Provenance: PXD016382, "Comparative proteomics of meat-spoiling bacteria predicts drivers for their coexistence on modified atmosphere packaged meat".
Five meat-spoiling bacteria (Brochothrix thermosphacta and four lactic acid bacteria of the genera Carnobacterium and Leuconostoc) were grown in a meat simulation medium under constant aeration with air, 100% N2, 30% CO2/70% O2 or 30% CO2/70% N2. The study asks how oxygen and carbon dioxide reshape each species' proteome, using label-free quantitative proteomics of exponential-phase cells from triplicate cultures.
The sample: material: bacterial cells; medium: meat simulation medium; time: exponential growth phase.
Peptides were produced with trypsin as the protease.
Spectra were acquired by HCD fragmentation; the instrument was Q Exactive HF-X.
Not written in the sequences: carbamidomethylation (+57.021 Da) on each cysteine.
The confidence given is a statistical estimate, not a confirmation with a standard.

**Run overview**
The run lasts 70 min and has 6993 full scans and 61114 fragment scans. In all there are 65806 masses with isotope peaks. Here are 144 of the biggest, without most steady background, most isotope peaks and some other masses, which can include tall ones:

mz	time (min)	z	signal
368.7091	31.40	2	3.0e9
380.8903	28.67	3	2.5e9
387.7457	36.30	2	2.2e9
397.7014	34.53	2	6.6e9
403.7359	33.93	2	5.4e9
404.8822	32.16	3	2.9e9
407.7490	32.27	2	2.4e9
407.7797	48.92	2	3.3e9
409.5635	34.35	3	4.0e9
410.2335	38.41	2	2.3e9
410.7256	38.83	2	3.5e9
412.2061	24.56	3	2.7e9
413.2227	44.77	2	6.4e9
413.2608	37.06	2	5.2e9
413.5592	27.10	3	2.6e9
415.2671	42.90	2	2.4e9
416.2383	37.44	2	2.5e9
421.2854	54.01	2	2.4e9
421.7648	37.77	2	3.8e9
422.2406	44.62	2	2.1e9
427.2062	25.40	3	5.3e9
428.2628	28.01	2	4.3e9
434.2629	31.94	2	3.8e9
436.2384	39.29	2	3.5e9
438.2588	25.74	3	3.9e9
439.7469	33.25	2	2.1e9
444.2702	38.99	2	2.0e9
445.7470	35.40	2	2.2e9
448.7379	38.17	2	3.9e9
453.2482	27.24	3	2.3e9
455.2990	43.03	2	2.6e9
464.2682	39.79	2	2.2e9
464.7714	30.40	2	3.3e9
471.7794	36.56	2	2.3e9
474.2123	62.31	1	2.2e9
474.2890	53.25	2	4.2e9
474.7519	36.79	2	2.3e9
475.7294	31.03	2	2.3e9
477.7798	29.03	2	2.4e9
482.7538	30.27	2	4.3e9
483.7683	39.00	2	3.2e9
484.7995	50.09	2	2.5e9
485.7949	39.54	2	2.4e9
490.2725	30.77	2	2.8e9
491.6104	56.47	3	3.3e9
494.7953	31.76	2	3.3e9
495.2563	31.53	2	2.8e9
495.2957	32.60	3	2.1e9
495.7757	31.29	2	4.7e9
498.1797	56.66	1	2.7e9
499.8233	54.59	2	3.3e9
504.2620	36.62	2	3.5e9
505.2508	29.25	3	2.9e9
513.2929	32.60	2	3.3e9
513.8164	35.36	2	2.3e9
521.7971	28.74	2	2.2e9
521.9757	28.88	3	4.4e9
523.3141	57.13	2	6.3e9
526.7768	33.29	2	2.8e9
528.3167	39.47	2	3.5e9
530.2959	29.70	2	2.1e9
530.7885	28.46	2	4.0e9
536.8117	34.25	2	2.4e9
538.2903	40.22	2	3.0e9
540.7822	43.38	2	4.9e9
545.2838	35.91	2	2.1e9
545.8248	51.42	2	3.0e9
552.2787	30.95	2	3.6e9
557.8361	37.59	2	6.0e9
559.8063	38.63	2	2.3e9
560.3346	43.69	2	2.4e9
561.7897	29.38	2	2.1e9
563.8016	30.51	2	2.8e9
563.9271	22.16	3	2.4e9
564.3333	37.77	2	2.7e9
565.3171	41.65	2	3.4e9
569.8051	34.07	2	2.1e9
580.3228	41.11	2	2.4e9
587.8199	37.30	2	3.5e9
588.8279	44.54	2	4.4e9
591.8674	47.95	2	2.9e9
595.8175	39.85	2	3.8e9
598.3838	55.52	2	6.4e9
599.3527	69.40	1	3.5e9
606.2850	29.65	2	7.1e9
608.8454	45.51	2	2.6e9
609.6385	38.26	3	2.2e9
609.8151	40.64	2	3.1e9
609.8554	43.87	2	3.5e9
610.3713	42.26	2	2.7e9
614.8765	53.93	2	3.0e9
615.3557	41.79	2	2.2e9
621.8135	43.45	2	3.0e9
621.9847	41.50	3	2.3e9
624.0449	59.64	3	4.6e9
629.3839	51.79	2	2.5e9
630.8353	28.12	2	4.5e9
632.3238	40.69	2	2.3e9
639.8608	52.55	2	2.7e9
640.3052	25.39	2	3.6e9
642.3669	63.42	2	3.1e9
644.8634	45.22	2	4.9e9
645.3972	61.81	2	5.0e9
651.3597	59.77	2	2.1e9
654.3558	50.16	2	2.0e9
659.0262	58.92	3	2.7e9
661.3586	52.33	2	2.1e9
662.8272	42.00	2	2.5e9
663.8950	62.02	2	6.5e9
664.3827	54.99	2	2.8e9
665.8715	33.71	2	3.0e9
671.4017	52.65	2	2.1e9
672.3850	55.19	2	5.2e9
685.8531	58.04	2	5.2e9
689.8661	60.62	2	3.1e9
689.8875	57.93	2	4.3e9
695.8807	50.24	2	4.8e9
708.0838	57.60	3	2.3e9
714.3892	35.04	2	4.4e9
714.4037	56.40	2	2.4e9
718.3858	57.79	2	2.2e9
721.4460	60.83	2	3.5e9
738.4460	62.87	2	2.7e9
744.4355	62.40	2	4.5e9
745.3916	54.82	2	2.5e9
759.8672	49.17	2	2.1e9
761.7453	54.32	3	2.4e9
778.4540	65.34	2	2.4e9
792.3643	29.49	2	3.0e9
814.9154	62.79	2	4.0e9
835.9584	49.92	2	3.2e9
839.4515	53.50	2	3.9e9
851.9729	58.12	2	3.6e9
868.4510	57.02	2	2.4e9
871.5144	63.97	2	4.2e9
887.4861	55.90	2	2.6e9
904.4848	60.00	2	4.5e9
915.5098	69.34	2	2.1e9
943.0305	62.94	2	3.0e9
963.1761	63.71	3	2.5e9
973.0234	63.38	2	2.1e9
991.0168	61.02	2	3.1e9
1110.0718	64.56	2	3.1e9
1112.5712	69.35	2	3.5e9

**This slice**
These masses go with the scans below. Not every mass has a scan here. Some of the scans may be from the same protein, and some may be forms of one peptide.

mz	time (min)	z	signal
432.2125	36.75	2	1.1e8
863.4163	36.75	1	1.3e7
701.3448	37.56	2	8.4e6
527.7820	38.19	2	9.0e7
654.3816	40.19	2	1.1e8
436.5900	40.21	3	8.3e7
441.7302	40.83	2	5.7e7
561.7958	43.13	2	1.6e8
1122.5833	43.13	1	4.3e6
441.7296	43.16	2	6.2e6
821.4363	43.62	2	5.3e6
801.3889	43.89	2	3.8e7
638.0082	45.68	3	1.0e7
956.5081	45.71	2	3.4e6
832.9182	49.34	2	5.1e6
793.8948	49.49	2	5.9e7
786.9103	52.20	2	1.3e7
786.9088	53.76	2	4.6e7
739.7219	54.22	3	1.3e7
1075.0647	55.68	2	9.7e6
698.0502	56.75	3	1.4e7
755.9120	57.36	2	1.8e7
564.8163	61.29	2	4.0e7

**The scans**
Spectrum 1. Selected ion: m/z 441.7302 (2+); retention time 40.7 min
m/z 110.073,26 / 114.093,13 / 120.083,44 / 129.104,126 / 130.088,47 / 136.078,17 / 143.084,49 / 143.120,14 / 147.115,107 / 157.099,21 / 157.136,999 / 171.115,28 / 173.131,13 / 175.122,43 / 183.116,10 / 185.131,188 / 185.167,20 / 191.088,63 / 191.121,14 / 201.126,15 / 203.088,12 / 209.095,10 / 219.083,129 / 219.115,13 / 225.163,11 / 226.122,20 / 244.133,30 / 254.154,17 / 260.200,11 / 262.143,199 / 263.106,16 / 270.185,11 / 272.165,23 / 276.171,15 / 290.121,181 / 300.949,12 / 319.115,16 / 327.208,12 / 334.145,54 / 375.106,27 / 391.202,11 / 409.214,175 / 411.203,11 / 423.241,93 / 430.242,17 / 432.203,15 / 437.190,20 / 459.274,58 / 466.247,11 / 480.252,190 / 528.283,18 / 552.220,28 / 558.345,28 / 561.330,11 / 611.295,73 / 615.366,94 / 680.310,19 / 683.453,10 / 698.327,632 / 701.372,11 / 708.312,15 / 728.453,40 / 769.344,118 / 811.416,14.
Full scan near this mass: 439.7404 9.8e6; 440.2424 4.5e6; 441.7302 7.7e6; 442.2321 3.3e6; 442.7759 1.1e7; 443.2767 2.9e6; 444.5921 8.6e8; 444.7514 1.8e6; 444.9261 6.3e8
Explained peaks:
immonium F: 120.083
y1-H2O: 129.104
y1-NH3: 130.088
y1: 147.115
a2: 157.136
int(IS-CO): 173.131
int(IS-H2O): 183.116
b2: 185.131
int(SM-CO): 191.088
int(AF-CO): 191.121
int(IS): 201.126
int(MA): 203.088
int(SM): 219.083
int(AF): 219.115
y2-H2O: 244.133
b3-H2O: 254.154
y2: 262.143
int(FD): 263.106
b3: 272.165
int(SMA): 290.121
int(AFD): 334.145
y3-H2O: 391.202
y3: 409.214
int(SMAF): 437.190
y4: 480.252
y5: 611.295
y6-H2O: 680.310
y6: 698.327
y7: 811.416
Proposed peptides:
1. AISMAFDK [95%]
2. ALSMAFDK [5%]
I/L variants: identical fragment masses.

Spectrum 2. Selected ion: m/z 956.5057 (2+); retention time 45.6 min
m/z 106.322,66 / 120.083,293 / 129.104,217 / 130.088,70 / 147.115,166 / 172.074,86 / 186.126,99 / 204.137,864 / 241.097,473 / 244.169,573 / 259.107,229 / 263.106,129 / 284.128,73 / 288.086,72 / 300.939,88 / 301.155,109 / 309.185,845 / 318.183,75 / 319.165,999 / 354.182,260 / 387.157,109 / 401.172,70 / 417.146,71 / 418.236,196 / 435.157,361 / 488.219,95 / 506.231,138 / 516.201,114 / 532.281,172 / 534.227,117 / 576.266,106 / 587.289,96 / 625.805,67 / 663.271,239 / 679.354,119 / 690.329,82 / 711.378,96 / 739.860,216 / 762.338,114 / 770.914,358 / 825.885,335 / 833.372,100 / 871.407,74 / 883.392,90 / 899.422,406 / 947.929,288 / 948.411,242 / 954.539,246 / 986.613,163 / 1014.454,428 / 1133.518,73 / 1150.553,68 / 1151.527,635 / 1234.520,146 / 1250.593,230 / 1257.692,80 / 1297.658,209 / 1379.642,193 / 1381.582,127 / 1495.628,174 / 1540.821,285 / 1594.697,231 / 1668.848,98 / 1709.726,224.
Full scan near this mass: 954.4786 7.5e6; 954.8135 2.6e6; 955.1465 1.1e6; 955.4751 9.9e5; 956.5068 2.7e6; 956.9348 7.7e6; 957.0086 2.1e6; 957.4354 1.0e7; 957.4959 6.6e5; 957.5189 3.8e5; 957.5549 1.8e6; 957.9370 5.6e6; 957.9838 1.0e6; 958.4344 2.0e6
Explained peaks:
immonium F: 120.083
y1-H2O: 129.104
y1-NH3: 130.088
y1: 147.115
b2: 172.074
b3-H2O: 241.097
y2: 244.169
b3: 259.107
int(PAD): 284.128
b4-H2O: 354.182
int(PADGF): 488.219
int(PADGFV): 587.289
y15++: 770.914
y9: 954.539
y12: 1257.692
y15: 1540.821
b17: 1668.848
Proposed peptides:
1. NGSIPADGFVPEGLAKDPK [90%]

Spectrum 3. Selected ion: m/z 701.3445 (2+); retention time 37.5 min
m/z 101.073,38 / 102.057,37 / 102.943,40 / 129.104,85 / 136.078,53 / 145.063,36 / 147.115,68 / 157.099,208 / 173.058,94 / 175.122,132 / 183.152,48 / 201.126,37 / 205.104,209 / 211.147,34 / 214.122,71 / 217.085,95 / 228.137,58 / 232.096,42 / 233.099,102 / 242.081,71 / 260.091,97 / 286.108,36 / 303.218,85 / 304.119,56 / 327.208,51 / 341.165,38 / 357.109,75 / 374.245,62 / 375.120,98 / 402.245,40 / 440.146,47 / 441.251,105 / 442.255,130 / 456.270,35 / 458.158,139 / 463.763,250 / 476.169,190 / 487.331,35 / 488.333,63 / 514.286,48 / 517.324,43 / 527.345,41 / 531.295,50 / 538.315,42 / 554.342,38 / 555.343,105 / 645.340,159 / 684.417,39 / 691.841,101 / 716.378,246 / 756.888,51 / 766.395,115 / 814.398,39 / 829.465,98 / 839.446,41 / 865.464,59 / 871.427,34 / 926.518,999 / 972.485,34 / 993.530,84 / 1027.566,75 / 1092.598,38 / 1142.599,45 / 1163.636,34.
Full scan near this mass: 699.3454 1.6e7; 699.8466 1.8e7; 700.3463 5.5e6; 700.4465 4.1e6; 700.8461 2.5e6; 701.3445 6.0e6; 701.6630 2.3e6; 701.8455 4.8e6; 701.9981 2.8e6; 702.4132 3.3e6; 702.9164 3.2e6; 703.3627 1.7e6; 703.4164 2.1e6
Explained peaks:
immonium E: 102.057
a2: 145.063
b2: 173.058
y1: 175.122
int(PL-CO): 183.152
int(PL): 211.147
int(DT): 217.085
int(NI): 228.137
a3: 232.096
b3-H2O: 242.081
b3: 260.091
int(SDT-H2O): 286.108
int(SDT): 304.119
b4-H2O: 357.109
b4: 375.120
b5-H2O: 458.158
y8++: 463.763
b5: 476.169
y9++: 514.286
y4: 531.295
y5: 645.340
y6: 716.378
y7: 829.465
y8: 926.518
y9: 1027.566
y10: 1142.599
Proposed peptides:
1. N[Deamidated]GSDTPLANENIR [99%]

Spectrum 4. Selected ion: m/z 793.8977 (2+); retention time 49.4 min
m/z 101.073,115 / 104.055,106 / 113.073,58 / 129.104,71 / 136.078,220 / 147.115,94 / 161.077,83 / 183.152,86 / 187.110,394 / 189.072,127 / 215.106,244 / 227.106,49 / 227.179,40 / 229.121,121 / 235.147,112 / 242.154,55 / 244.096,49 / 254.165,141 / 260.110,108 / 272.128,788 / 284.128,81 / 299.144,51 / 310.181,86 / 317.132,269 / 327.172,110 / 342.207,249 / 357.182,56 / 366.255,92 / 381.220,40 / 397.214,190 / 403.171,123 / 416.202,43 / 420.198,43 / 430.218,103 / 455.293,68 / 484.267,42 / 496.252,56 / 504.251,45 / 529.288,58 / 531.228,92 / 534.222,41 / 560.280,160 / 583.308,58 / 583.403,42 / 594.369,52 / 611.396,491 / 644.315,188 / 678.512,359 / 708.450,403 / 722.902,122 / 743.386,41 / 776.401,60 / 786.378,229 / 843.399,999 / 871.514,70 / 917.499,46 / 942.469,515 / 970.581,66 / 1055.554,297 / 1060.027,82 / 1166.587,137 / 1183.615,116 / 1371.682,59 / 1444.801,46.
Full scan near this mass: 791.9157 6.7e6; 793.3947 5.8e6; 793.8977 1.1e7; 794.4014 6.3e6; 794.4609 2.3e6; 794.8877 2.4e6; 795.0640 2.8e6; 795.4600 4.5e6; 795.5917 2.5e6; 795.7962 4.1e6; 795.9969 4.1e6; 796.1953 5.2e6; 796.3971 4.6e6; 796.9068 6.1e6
Explained peaks:
immonium Q: 101.073
immonium M: 104.055
y1-H2O: 129.104
immonium Y: 136.078
y1: 147.115
int(GM-CO): 161.077
a2: 187.110
int(GM): 189.072
b2: 215.106
int(PE): 227.106
int(QL): 242.154
int(MQ): 260.110
b3: 272.128
int(GPE): 284.128
y2: 310.181
int(GMQ): 317.132
y3: 397.214
b4: 403.171
int(VGMQ): 416.202
int(GMQL): 430.218
b5: 531.228
y4: 560.280
y10-H2O++: 583.308
b6: 644.315
b7: 743.386
y6: 786.378
y7: 843.399
y8: 942.469
y9: 1055.554
y10-NH3: 1166.587
y10: 1183.615
y12: 1371.682
Proposed peptides:
1. DVGMQLVGPEYSYK at M+1 [99%]

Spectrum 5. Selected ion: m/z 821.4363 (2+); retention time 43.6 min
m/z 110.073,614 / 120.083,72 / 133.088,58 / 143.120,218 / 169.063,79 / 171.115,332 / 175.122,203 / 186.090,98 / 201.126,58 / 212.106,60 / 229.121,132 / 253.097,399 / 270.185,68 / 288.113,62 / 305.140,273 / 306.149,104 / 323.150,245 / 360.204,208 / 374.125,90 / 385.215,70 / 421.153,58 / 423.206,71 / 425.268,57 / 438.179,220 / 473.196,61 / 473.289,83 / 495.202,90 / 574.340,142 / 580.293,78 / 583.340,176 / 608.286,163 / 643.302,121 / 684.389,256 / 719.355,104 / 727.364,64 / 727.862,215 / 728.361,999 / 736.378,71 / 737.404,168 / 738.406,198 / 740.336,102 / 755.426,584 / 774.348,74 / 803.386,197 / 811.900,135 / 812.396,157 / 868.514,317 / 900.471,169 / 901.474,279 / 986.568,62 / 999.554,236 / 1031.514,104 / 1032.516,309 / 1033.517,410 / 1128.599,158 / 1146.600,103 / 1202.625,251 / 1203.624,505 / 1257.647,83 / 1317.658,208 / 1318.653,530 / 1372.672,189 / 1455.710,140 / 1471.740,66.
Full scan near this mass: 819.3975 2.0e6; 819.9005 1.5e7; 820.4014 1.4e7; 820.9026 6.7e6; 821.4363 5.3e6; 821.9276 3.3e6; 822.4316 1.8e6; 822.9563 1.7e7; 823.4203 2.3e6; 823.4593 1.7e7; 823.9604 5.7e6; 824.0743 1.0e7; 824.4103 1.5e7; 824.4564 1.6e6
Explained peaks:
immonium H: 110.073
a2: 143.120
b2: 171.115
y1: 175.122
b3: 270.185
int(DEE): 374.125
b4: 385.215
y3: 425.268
int(VDEE): 473.196
y5: 583.340
b6: 643.302
y6: 684.389
y13-H2O++: 727.364
y13-NH3++: 727.862
y13++: 736.378
y7-NH3: 738.406
y7: 755.426
b7: 774.348
y8: 868.514
y9: 999.554
y10: 1128.599
y11: 1257.647
y12: 1372.672
y13: 1471.740
Proposed peptides:
1. AVVDEEMIATGTHIR [90%]
Further peaks fit a co-eluting peptide: GQHDGLMYYTIGQR (2+, m/z 819.90): b2 186.090, b3 323.150, y3 360.204, b4 438.179, y4 473.289, b5 495.202, y5 574.340, b6 608.286, y6 737.404, y7 900.471, y8 1031.514

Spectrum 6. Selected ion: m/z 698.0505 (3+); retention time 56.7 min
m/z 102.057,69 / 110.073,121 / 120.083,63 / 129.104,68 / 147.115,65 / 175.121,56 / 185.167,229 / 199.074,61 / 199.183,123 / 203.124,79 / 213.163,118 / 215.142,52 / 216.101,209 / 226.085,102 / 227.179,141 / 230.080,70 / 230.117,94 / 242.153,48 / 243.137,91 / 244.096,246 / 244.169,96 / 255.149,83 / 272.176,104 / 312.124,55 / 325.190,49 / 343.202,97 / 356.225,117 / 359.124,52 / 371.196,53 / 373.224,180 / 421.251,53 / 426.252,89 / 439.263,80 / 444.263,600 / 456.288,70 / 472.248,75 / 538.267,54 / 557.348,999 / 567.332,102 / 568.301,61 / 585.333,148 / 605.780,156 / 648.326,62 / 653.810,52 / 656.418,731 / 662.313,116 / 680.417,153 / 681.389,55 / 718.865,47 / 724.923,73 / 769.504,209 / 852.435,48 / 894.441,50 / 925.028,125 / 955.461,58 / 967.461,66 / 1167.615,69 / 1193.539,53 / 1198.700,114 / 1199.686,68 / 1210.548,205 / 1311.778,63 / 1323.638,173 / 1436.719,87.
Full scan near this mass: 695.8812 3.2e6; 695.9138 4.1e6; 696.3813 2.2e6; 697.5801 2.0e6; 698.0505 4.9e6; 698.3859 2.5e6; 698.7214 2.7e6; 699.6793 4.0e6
Explained peaks:
immonium E: 102.057
immonium H: 110.073
y1: 175.121
int(LV-CO): 185.167
int(LL-CO): 199.183
int(LV): 213.163
a2: 216.101
b2-H2O: 226.085
int(LL): 227.179
b2: 244.096
y2-NH3: 255.149
y2: 272.176
b3: 359.124
y3: 373.224
y4-H2O: 426.252
y4: 444.263
y5: 557.348
b12++: 605.780
b13-NH3++: 653.810
y6: 656.418
b14++: 718.865
y14++: 724.923
y7: 769.504
b8: 894.441
y18++: 925.028
y12: 1198.700
b12: 1210.548
y13: 1311.778
b13: 1323.638
b14: 1436.719
Proposed peptides:
1. NEDTALHLGSGDLLVLATPR [99%]

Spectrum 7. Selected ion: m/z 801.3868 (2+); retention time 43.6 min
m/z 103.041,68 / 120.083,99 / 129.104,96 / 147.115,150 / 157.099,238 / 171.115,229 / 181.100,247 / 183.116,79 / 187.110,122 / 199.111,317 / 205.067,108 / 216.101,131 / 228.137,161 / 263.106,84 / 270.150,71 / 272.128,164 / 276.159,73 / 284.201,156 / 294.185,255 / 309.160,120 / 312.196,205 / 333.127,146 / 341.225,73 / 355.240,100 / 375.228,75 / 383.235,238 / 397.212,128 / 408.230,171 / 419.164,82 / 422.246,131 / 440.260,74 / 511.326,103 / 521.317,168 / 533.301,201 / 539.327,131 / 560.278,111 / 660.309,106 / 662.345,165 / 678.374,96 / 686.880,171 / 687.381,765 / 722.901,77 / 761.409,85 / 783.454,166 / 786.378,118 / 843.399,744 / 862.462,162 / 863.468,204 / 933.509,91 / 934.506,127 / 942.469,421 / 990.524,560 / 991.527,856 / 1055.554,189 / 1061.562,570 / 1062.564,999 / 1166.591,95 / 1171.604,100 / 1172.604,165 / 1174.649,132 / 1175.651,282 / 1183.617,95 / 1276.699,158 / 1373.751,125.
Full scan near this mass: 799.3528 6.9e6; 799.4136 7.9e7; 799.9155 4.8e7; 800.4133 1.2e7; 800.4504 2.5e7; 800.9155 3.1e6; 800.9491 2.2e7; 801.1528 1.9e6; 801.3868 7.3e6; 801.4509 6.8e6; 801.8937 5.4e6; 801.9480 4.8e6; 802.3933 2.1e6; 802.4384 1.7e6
Explained peaks:
y1-H2O: 129.104
y1: 147.115
a2: 187.110
b3: 272.128
y3: 397.212
b4: 419.164
y4: 560.278
b6: 660.309
y6: 786.378
y7: 843.399
y8: 942.469
y9: 1055.554
y10-NH3: 1166.591
y10: 1183.617
Proposed peptides:
1. DVGM[Oxidation]QLVGPEYSYK [90%]
Further peaks fit a co-eluting peptide: VGAPTIAGATVEGTVEK (2+, m/z 800.44): b2 157.099, b3 228.137, y2 276.159, y3 375.228, y5 533.301, b6 539.327, y6 662.345, y7 761.409, y8 862.462, y10 990.524, y11 1061.562, y12 1174.649

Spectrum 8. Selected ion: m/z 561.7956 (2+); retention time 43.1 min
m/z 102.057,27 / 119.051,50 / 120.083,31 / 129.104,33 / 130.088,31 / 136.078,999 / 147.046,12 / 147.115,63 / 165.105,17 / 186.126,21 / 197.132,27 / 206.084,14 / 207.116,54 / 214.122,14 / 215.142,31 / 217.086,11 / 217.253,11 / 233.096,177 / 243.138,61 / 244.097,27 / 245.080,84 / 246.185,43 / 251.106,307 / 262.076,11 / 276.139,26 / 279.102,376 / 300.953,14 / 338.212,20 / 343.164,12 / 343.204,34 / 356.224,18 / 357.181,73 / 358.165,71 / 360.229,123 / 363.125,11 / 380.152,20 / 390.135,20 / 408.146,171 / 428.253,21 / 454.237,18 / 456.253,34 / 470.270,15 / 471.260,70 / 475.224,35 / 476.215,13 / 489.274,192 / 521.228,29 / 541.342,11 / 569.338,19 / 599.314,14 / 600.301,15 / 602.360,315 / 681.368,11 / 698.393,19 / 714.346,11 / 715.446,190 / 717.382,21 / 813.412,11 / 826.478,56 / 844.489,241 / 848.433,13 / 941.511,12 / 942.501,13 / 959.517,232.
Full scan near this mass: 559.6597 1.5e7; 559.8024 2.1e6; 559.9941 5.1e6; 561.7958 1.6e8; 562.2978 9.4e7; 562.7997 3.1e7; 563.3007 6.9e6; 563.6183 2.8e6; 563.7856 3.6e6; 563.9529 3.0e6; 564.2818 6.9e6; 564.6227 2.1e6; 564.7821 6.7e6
Explained peaks:
immonium E: 102.057
y1-H2O: 129.104
y1-NH3: 130.088
immonium Y: 136.078
y1: 147.115
int(NV-CO): 186.126
int(NV): 214.122
int(EL-CO): 215.142
int(DE-CO): 217.086
int(EL): 243.138
int(EN): 244.097
int(DE): 245.080
y2: 246.185
a2: 251.106
b2: 279.102
int(ELL-H2O): 338.212
int(ENV): 343.164
y3-NH3: 343.204
int(ELL): 356.224
int(LEN): 357.181
int(DEL): 358.165
y3: 360.229
a3: 380.152
b3-H2O: 390.135
b3: 408.146
int(LENV): 456.253
int(LLEN): 470.270
y4-H2O: 471.260
y4: 489.274
b4: 521.228
y5: 602.360
y6: 715.446
y7-H2O: 826.478
y7: 844.489
y8-H2O: 941.511
y8: 959.517
Proposed peptides:
1. YDELLENVK [99%]

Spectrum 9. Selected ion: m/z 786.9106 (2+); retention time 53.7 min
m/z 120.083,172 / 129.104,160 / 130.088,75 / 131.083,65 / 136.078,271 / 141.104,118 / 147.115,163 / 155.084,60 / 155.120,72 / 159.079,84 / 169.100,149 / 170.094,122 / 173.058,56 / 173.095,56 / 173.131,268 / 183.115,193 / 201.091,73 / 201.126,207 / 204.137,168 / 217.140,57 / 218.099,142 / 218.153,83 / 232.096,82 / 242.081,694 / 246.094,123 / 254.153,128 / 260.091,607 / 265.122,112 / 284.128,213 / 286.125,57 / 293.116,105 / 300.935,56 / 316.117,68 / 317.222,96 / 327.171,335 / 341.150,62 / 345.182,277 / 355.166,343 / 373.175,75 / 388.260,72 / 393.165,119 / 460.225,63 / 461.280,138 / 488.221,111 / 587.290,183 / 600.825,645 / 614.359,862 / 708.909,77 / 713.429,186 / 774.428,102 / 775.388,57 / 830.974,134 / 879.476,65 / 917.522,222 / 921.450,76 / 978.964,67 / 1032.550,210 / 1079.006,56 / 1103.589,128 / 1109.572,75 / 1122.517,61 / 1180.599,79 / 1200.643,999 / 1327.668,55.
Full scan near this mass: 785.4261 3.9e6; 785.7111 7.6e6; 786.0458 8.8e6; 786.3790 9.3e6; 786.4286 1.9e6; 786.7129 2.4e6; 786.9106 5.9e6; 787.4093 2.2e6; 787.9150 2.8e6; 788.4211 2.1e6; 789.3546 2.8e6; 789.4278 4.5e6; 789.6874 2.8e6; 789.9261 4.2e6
Explained peaks:
immonium F: 120.083
y1-H2O: 129.104
y1-NH3: 130.088
int(PA-CO): 141.104
y1: 147.115
int(PA): 169.100
b2: 173.058
y2-NH3: 201.126
y2: 218.153
a3: 232.096
b3-H2O: 242.081
b3: 260.091
int(PAD): 284.128
int(PADG): 341.150
a4: 345.182
b4-H2O: 355.166
b4: 373.175
y4: 388.260
int(PADGF): 488.221
int(PADGFV): 587.290
y12++: 600.825
y6: 614.359
y7: 713.429
y9: 917.522
y10: 1032.550
y11: 1103.589
y12: 1200.643
Proposed peptides:
1. N[Deamidated]GSIPADGFVPEGLAK [98%]

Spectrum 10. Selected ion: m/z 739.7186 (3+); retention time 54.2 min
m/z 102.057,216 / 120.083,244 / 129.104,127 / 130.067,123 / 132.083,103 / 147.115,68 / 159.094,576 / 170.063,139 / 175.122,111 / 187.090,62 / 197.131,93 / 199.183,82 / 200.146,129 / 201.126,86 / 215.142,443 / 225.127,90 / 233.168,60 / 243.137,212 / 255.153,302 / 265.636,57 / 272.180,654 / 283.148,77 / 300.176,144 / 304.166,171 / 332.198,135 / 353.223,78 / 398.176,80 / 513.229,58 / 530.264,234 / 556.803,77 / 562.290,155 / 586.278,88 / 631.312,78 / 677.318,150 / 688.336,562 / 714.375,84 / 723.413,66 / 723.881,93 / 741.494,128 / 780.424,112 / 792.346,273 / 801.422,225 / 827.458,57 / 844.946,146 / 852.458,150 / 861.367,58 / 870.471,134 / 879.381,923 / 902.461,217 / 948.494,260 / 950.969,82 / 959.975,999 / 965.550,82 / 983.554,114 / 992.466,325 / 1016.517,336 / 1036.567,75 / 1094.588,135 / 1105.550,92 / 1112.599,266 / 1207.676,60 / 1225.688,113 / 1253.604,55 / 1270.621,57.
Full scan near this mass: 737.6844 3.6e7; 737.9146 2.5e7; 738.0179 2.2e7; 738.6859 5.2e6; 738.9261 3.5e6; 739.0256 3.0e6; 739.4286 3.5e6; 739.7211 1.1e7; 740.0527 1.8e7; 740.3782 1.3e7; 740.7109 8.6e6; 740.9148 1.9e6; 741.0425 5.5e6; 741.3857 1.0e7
Explained peaks:
a1: 102.057
y1-H2O: 129.104
y1: 147.115
y2-NH3: 201.126
a2: 215.142
b2-H2O: 225.127
b2: 243.137
y3: 332.198
b10++: 556.803
y5: 562.290
y6: 677.318
b7-H2O: 723.413
y7: 792.346
b8-H2O: 852.458
y8-H2O: 861.367
b8: 870.471
y8: 879.381
b9-H2O: 965.550
b9: 983.554
y9: 992.466
b10-H2O: 1094.588
y10: 1105.550
b10: 1112.599
b11-H2O: 1207.676
b11: 1225.688
Proposed peptides:
1. ELGVDKVELELLSDDTENAK [99%]
Further peaks fit a co-eluting peptide: WLDDEINREVFLGTPEER (3+, m/z 740.04): y1 175.122, b2 300.176, y2 304.166, y4 530.264, y5 631.312, y6 688.336, y7 801.422, y8 948.494, b10 1270.621

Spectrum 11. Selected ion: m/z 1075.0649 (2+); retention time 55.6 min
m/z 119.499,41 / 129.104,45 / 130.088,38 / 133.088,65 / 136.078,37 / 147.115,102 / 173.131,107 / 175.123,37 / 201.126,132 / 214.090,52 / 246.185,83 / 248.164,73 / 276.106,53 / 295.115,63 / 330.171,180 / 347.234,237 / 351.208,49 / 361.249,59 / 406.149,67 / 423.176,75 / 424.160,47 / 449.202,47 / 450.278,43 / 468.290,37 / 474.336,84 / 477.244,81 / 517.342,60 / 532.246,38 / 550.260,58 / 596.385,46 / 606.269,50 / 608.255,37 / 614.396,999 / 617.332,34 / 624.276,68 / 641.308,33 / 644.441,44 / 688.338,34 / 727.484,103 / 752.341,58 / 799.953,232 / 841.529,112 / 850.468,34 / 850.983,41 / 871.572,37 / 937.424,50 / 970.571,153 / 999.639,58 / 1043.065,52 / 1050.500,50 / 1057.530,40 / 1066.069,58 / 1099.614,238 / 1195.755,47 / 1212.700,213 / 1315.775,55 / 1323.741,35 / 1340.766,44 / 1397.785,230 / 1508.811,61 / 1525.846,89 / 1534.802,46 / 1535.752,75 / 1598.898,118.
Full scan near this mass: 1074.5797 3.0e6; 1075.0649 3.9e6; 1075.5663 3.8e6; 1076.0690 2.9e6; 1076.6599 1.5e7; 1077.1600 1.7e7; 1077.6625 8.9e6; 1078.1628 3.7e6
Explained peaks:
y1-H2O: 129.104
y1-NH3: 130.088
y1: 147.115
a2: 173.131
b2: 201.126
y2: 246.185
int(M[Oxidation]Q): 276.106
int(FM[Oxidation]): 295.115
b3: 330.171
y3: 347.234
int(EFM[Oxidation]-H2O): 406.149
int(FM[Oxidation]Q): 423.176
int(EFM[Oxidation]): 424.160
int(PGLTV): 468.290
b4: 477.244
y5: 517.342
y6-H2O: 596.385
b5-H2O: 606.269
y6: 614.396
b5: 624.276
b6-CH4SO: 688.338
y7: 727.484
b6: 752.341
y8: 841.529
b8: 937.424
y9: 970.571
precursor-CH4SO++: 1043.065
b9: 1050.500
y10: 1099.614
y11: 1212.700
y12-NH3: 1323.741
y12: 1340.766
y13: 1397.785
y14-NH3: 1508.811
y14: 1525.846
Proposed peptides:
1. SLEFM[Oxidation]QGQLEENLPGLTVK [99%]

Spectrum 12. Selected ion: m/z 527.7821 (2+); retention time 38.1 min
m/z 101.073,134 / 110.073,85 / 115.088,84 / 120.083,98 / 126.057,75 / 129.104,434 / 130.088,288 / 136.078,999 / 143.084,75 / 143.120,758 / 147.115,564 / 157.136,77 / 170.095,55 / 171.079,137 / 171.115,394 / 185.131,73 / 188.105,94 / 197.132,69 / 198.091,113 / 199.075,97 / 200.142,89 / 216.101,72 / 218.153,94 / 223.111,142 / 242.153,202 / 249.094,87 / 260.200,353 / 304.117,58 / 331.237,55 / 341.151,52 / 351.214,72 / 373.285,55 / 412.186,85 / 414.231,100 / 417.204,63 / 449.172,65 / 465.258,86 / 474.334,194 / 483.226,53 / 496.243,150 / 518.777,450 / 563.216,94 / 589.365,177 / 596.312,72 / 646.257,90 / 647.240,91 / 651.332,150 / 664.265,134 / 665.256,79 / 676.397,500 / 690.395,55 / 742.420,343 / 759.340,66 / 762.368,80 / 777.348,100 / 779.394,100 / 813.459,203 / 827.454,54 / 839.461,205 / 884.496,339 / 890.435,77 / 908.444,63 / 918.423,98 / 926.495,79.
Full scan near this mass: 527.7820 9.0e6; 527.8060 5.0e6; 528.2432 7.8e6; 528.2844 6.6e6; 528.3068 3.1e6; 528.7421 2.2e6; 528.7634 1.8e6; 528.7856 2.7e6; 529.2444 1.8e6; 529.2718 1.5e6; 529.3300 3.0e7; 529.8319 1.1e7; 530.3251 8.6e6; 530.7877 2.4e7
Explained peaks:
a1: 101.073
y1-H2O: 129.104
y1-NH3: 130.088
immonium Y: 136.078
y1: 147.115
a2: 188.105
b2-H2O: 198.091
b2-NH3: 199.075
b2: 216.101
y2: 260.200
int(SDT): 304.117
y3: 373.285
int(SDTI): 417.204
b4-NH3: 449.172
y4: 474.334
precursor-H2O++: 518.777
b5-H2O: 563.216
y5: 589.365
b6-H2O: 664.265
b6-NH3: 665.256
y6: 676.397
b7-H2O: 777.348
y7: 839.461
b8-H2O: 890.435
b8: 908.444
y8: 926.495
Proposed peptides:
1. QSYSDTILK [99%]

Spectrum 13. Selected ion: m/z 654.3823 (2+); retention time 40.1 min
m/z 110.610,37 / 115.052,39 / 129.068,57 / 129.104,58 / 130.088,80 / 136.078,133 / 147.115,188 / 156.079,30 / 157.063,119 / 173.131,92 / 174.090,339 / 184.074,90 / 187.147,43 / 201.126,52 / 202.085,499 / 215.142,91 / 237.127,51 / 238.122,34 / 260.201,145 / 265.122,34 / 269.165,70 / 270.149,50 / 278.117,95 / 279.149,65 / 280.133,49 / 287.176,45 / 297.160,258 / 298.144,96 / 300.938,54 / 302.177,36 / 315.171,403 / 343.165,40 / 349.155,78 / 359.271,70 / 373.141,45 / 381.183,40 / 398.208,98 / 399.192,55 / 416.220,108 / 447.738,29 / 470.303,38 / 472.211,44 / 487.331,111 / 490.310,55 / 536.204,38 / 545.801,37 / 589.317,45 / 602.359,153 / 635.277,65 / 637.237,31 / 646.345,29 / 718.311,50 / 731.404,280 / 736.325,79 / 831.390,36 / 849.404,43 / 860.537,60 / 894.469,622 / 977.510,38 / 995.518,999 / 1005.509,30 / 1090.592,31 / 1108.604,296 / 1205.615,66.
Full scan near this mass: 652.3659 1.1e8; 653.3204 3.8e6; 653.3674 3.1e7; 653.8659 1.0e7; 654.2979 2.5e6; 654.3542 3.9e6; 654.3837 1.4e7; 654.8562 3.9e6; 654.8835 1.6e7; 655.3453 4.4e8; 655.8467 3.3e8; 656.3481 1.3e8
Explained peaks:
y1-H2O: 129.104
y1-NH3: 130.088
immonium Y: 136.078
y1: 147.115
b2: 278.117
b3: 349.155
y4: 490.310
y7: 860.537
Proposed peptides:
1. YNAVLEKPFVK [90%]
Further peaks fit a co-eluting peptide: NSLTYEDQVIK (2+, m/z 655.34): b2 202.085, y2 260.201, b3 315.171, y3 359.271, b4 416.220, y4 487.331, y5 602.359, y6 731.404, y7 894.469, y8 995.518, y9 1108.604

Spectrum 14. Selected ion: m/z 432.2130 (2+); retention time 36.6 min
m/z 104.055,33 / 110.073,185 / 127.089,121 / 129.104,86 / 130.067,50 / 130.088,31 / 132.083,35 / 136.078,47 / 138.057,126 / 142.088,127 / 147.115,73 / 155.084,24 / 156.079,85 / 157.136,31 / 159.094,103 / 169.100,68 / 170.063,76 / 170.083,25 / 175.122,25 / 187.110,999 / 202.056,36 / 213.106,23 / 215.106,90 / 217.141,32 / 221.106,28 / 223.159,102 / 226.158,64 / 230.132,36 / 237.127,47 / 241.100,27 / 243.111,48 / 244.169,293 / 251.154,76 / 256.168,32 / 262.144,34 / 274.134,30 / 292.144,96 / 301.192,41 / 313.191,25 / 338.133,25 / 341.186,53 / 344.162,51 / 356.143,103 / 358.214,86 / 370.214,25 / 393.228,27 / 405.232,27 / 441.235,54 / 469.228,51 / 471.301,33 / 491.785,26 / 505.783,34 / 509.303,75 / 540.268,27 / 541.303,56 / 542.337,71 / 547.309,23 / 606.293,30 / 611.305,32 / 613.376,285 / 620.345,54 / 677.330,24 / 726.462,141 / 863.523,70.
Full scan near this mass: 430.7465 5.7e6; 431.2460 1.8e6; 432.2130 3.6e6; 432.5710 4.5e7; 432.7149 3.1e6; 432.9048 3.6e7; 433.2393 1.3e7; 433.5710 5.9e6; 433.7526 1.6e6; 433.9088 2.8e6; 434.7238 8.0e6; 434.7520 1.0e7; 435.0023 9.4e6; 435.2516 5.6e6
Explained peaks:
immonium H: 110.073
immonium Y: 136.078
y1: 156.079
immonium W: 159.094
a2: 230.132
y2: 243.111
y3: 344.162
y5: 606.293
y6: 677.330
Proposed peptides:
1. WAYVTSH [90%]

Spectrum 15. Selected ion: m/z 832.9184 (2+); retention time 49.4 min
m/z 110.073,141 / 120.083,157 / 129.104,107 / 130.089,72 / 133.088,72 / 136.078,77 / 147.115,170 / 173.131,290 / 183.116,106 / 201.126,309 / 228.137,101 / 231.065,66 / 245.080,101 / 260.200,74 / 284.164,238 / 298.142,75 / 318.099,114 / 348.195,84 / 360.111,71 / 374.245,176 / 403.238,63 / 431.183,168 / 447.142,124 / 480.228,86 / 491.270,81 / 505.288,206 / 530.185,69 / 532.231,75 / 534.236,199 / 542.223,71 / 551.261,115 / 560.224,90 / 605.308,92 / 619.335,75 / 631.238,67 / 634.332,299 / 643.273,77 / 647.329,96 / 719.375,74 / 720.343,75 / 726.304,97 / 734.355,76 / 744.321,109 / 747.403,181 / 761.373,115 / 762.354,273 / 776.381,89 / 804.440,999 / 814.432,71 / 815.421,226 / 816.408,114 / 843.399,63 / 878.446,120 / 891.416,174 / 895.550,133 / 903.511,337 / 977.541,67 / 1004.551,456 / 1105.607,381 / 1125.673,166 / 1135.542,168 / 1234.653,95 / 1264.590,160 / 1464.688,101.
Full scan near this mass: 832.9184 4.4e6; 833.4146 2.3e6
Explained peaks:
y1-H2O: 129.104
y1-NH3: 130.089
y1: 147.115
a2: 173.131
b2-H2O: 183.116
b2: 201.126
int(NL): 228.137
int(DD): 231.065
int(DE): 245.080
y2: 260.200
b3-H2O: 298.142
int(SDD): 318.099
int(DDE): 360.111
y3: 374.245
b4: 431.183
int(SDDE): 447.142
y4: 505.288
a5: 532.231
b5: 560.224
y5: 634.332
b7-H2O: 744.321
y14++: 776.381
y7: 804.440
y8: 903.511
y9: 1004.551
y10: 1105.607
y11: 1234.653
Proposed peptides:
1. LSDDETTVGIEMNLK [99%]

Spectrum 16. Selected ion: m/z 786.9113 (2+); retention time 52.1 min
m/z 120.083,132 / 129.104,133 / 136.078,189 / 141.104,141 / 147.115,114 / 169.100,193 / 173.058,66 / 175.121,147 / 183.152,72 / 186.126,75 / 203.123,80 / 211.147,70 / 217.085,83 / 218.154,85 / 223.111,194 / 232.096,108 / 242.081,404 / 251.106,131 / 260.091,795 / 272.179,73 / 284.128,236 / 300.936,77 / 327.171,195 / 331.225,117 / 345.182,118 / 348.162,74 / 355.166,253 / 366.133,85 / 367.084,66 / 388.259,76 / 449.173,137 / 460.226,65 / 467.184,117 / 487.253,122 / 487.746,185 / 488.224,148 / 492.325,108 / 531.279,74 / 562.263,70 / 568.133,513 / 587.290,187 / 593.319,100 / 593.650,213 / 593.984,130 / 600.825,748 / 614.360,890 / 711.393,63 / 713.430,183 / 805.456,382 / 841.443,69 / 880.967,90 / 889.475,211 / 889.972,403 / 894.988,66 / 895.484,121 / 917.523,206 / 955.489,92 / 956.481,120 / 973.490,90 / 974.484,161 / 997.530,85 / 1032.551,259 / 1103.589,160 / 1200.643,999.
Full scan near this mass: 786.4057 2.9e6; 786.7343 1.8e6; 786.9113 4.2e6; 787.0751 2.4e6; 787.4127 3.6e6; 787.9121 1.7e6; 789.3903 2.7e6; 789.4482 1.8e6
The same precursor as scan 9, but 2 min earlier. Recurring here: scan 9's y4, y6, y7, y9, y10, y11, y12 and y12++.
Explained peaks:
immonium F: 120.083
y1-H2O: 129.104
int(PA-CO): 141.104
y1: 147.115
int(PA): 169.100
b2: 173.058
int(IP-CO): 183.152
int(IP): 211.147
y2: 218.154
a3: 232.096
b3-H2O: 242.081
b3: 260.091
int(PAD): 284.128
b4-H2O: 355.166
y4: 388.259
int(PADGF): 488.224
int(PADGFV): 587.290
y12++: 600.825
y6: 614.360
y7: 713.430
y9: 917.523
y10: 1032.551
y11: 1103.589
y12: 1200.643
Proposed peptides:
1. N[Deamidated]GSIPADGFVPEGLAK [90%]

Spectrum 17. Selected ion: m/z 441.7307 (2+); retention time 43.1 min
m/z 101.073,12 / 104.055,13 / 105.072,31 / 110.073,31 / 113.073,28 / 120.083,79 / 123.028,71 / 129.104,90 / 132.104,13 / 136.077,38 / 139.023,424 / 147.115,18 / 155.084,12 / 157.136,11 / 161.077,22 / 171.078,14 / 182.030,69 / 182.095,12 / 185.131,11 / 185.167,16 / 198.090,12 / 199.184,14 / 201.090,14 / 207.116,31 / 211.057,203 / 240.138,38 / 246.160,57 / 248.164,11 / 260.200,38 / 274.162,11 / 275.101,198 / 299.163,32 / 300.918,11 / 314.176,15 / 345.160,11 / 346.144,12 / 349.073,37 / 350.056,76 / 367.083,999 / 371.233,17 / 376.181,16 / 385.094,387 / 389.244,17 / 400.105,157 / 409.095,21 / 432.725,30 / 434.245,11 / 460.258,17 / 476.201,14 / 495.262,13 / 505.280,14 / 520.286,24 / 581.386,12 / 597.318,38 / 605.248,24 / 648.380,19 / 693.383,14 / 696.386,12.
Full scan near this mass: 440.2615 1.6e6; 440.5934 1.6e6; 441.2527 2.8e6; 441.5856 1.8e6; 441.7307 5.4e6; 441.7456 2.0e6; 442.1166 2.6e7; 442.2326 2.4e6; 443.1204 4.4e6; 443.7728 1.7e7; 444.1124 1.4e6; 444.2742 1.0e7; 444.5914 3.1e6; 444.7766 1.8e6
Explained peaks:
a1: 101.073
immonium M: 104.055
immonium F: 120.083
y1: 132.104
b2-H2O: 198.090
y2: 260.200
b3-H2O: 345.160
b3-NH3: 346.144
y3-H2O: 371.233
b6++: 376.181
y3: 389.244
precursor-H2O++: 432.725
b4-H2O: 476.201
y4: 520.286
b5-H2O: 605.248
Proposed peptides:
1. QSFMEKI [90%]

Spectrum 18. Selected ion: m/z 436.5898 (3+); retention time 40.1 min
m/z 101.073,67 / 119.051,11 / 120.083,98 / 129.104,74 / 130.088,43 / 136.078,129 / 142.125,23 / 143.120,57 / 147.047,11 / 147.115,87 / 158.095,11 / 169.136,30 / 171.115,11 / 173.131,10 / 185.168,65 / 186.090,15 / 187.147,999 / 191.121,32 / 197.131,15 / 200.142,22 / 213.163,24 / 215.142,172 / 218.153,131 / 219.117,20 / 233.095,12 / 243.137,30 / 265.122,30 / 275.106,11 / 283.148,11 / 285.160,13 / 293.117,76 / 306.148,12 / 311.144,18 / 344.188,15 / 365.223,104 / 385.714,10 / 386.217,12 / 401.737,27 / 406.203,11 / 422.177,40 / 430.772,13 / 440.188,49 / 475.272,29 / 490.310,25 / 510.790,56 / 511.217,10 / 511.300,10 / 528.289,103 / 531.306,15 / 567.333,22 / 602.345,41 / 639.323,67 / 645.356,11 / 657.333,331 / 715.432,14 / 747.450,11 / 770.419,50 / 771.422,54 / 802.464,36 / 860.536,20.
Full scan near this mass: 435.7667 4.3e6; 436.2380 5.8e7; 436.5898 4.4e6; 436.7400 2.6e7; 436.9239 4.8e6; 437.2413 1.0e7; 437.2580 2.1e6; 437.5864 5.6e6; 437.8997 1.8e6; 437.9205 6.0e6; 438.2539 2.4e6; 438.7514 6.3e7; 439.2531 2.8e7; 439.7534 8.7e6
The same neutral mass as scan 13, at another charge and at about the same time. The peaks in common include that scan's y1, y4 and y7.
Explained peaks:
immonium F: 120.083
y1-H2O: 129.104
y1-NH3: 130.088
immonium Y: 136.078
y1: 147.115
y3++: 197.131
y6-H2O++: 365.223
y7++: 430.772
y4: 490.310
y6: 747.450
y7: 860.536
Proposed peptides:
1. YNAVLEKPFVK [99%]
Further peaks fit a co-eluting peptide: TLEYFAK (2+, m/z 436.24): b2 215.142, y2 218.153, b3 344.188, y4 528.289, y5 657.333, y6 770.419

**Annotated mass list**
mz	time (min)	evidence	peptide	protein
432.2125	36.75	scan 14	WAYVTSH	Peptide ABC transporter substrate-binding protein (A0AAW8R9B1)
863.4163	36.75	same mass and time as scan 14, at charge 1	WAYVTSH	Peptide ABC transporter substrate-binding protein (A0AAW8R9B1)
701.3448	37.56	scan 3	N[Deamidated]GSDTPLANENIR	Peptide ABC transporter substrate-binding protein (A0AAW8R9B1)
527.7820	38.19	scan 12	QSYSDTILK	Peptide ABC transporter substrate-binding protein (A0AAW8R9B1)
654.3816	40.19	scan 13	YNAVLEKPFVK	Peptide ABC transporter substrate-binding protein (A0AAW8R9B1)
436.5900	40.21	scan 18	YNAVLEKPFVK	Peptide ABC transporter substrate-binding protein (A0AAW8R9B1)
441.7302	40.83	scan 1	AISMAFDK	Peptide ABC transporter substrate-binding protein (A0AAW8R9B1)
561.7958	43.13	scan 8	YDELLENVK	Peptide ABC transporter substrate-binding protein (A0AAW8R9B1)
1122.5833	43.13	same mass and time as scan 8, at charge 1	YDELLENVK	Peptide ABC transporter substrate-binding protein (A0AAW8R9B1)
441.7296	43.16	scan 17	QSFMEKI	Thioesterase (A0A2R8A0F6)
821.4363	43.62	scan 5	AVVDEEMIATGTHIR	Thioesterase (A0A2R8A0F6)
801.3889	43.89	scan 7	DVGM[Oxidation]QLVGPEYSYK	Peptide ABC transporter substrate-binding protein (A0AAW8R9B1)
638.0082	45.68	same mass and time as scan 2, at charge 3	NGSIPADGFVPEGLAKDPK	Peptide ABC transporter substrate-binding protein (A0AAW8R9B1)
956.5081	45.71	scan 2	NGSIPADGFVPEGLAKDPK	Peptide ABC transporter substrate-binding protein (A0AAW8R9B1)
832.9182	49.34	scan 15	LSDDETTVGIEMNLK	Thioesterase (A0A2R8A0F6)
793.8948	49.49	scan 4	DVGMQLVGPEYSYK at M+1	Peptide ABC transporter substrate-binding protein (A0AAW8R9B1)
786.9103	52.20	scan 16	N[Deamidated]GSIPADGFVPEGLAK	Peptide ABC transporter substrate-binding protein (A0AAW8R9B1)
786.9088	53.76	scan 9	N[Deamidated]GSIPADGFVPEGLAK	Peptide ABC transporter substrate-binding protein (A0AAW8R9B1)
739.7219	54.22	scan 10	ELGVDKVELELLSDDTENAK	Peptide ABC transporter substrate-binding protein (A0AAW8R9B1)
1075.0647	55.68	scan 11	SLEFM[Oxidation]QGQLEENLPGLTVK	Peptide ABC transporter substrate-binding protein (A0AAW8R9B1)
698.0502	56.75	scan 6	NEDTALHLGSGDLLVLATPR	Thioesterase (A0A2R8A0F6)
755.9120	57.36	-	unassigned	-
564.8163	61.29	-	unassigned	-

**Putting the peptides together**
- Scans 1, 2, 3, 4, 7, 8, 9, 10, 11, 12, 13, 14, 16 and 18: 11 peptides of Peptide ABC transporter substrate-binding protein (MX635_07645, A0AAW8R9B1). These scans cover residues 313-325, 327-362, 392-411, 413-431, 486-494 and 528-559 of its 559 residues.
- Scans 5, 6, 15 and 17: 4 peptides of Thioesterase (CKN69_10420, A0A2R8A0F6). These scans cover residues 13-32, 49-63, 94-108 and 114-120 of its 120 residues.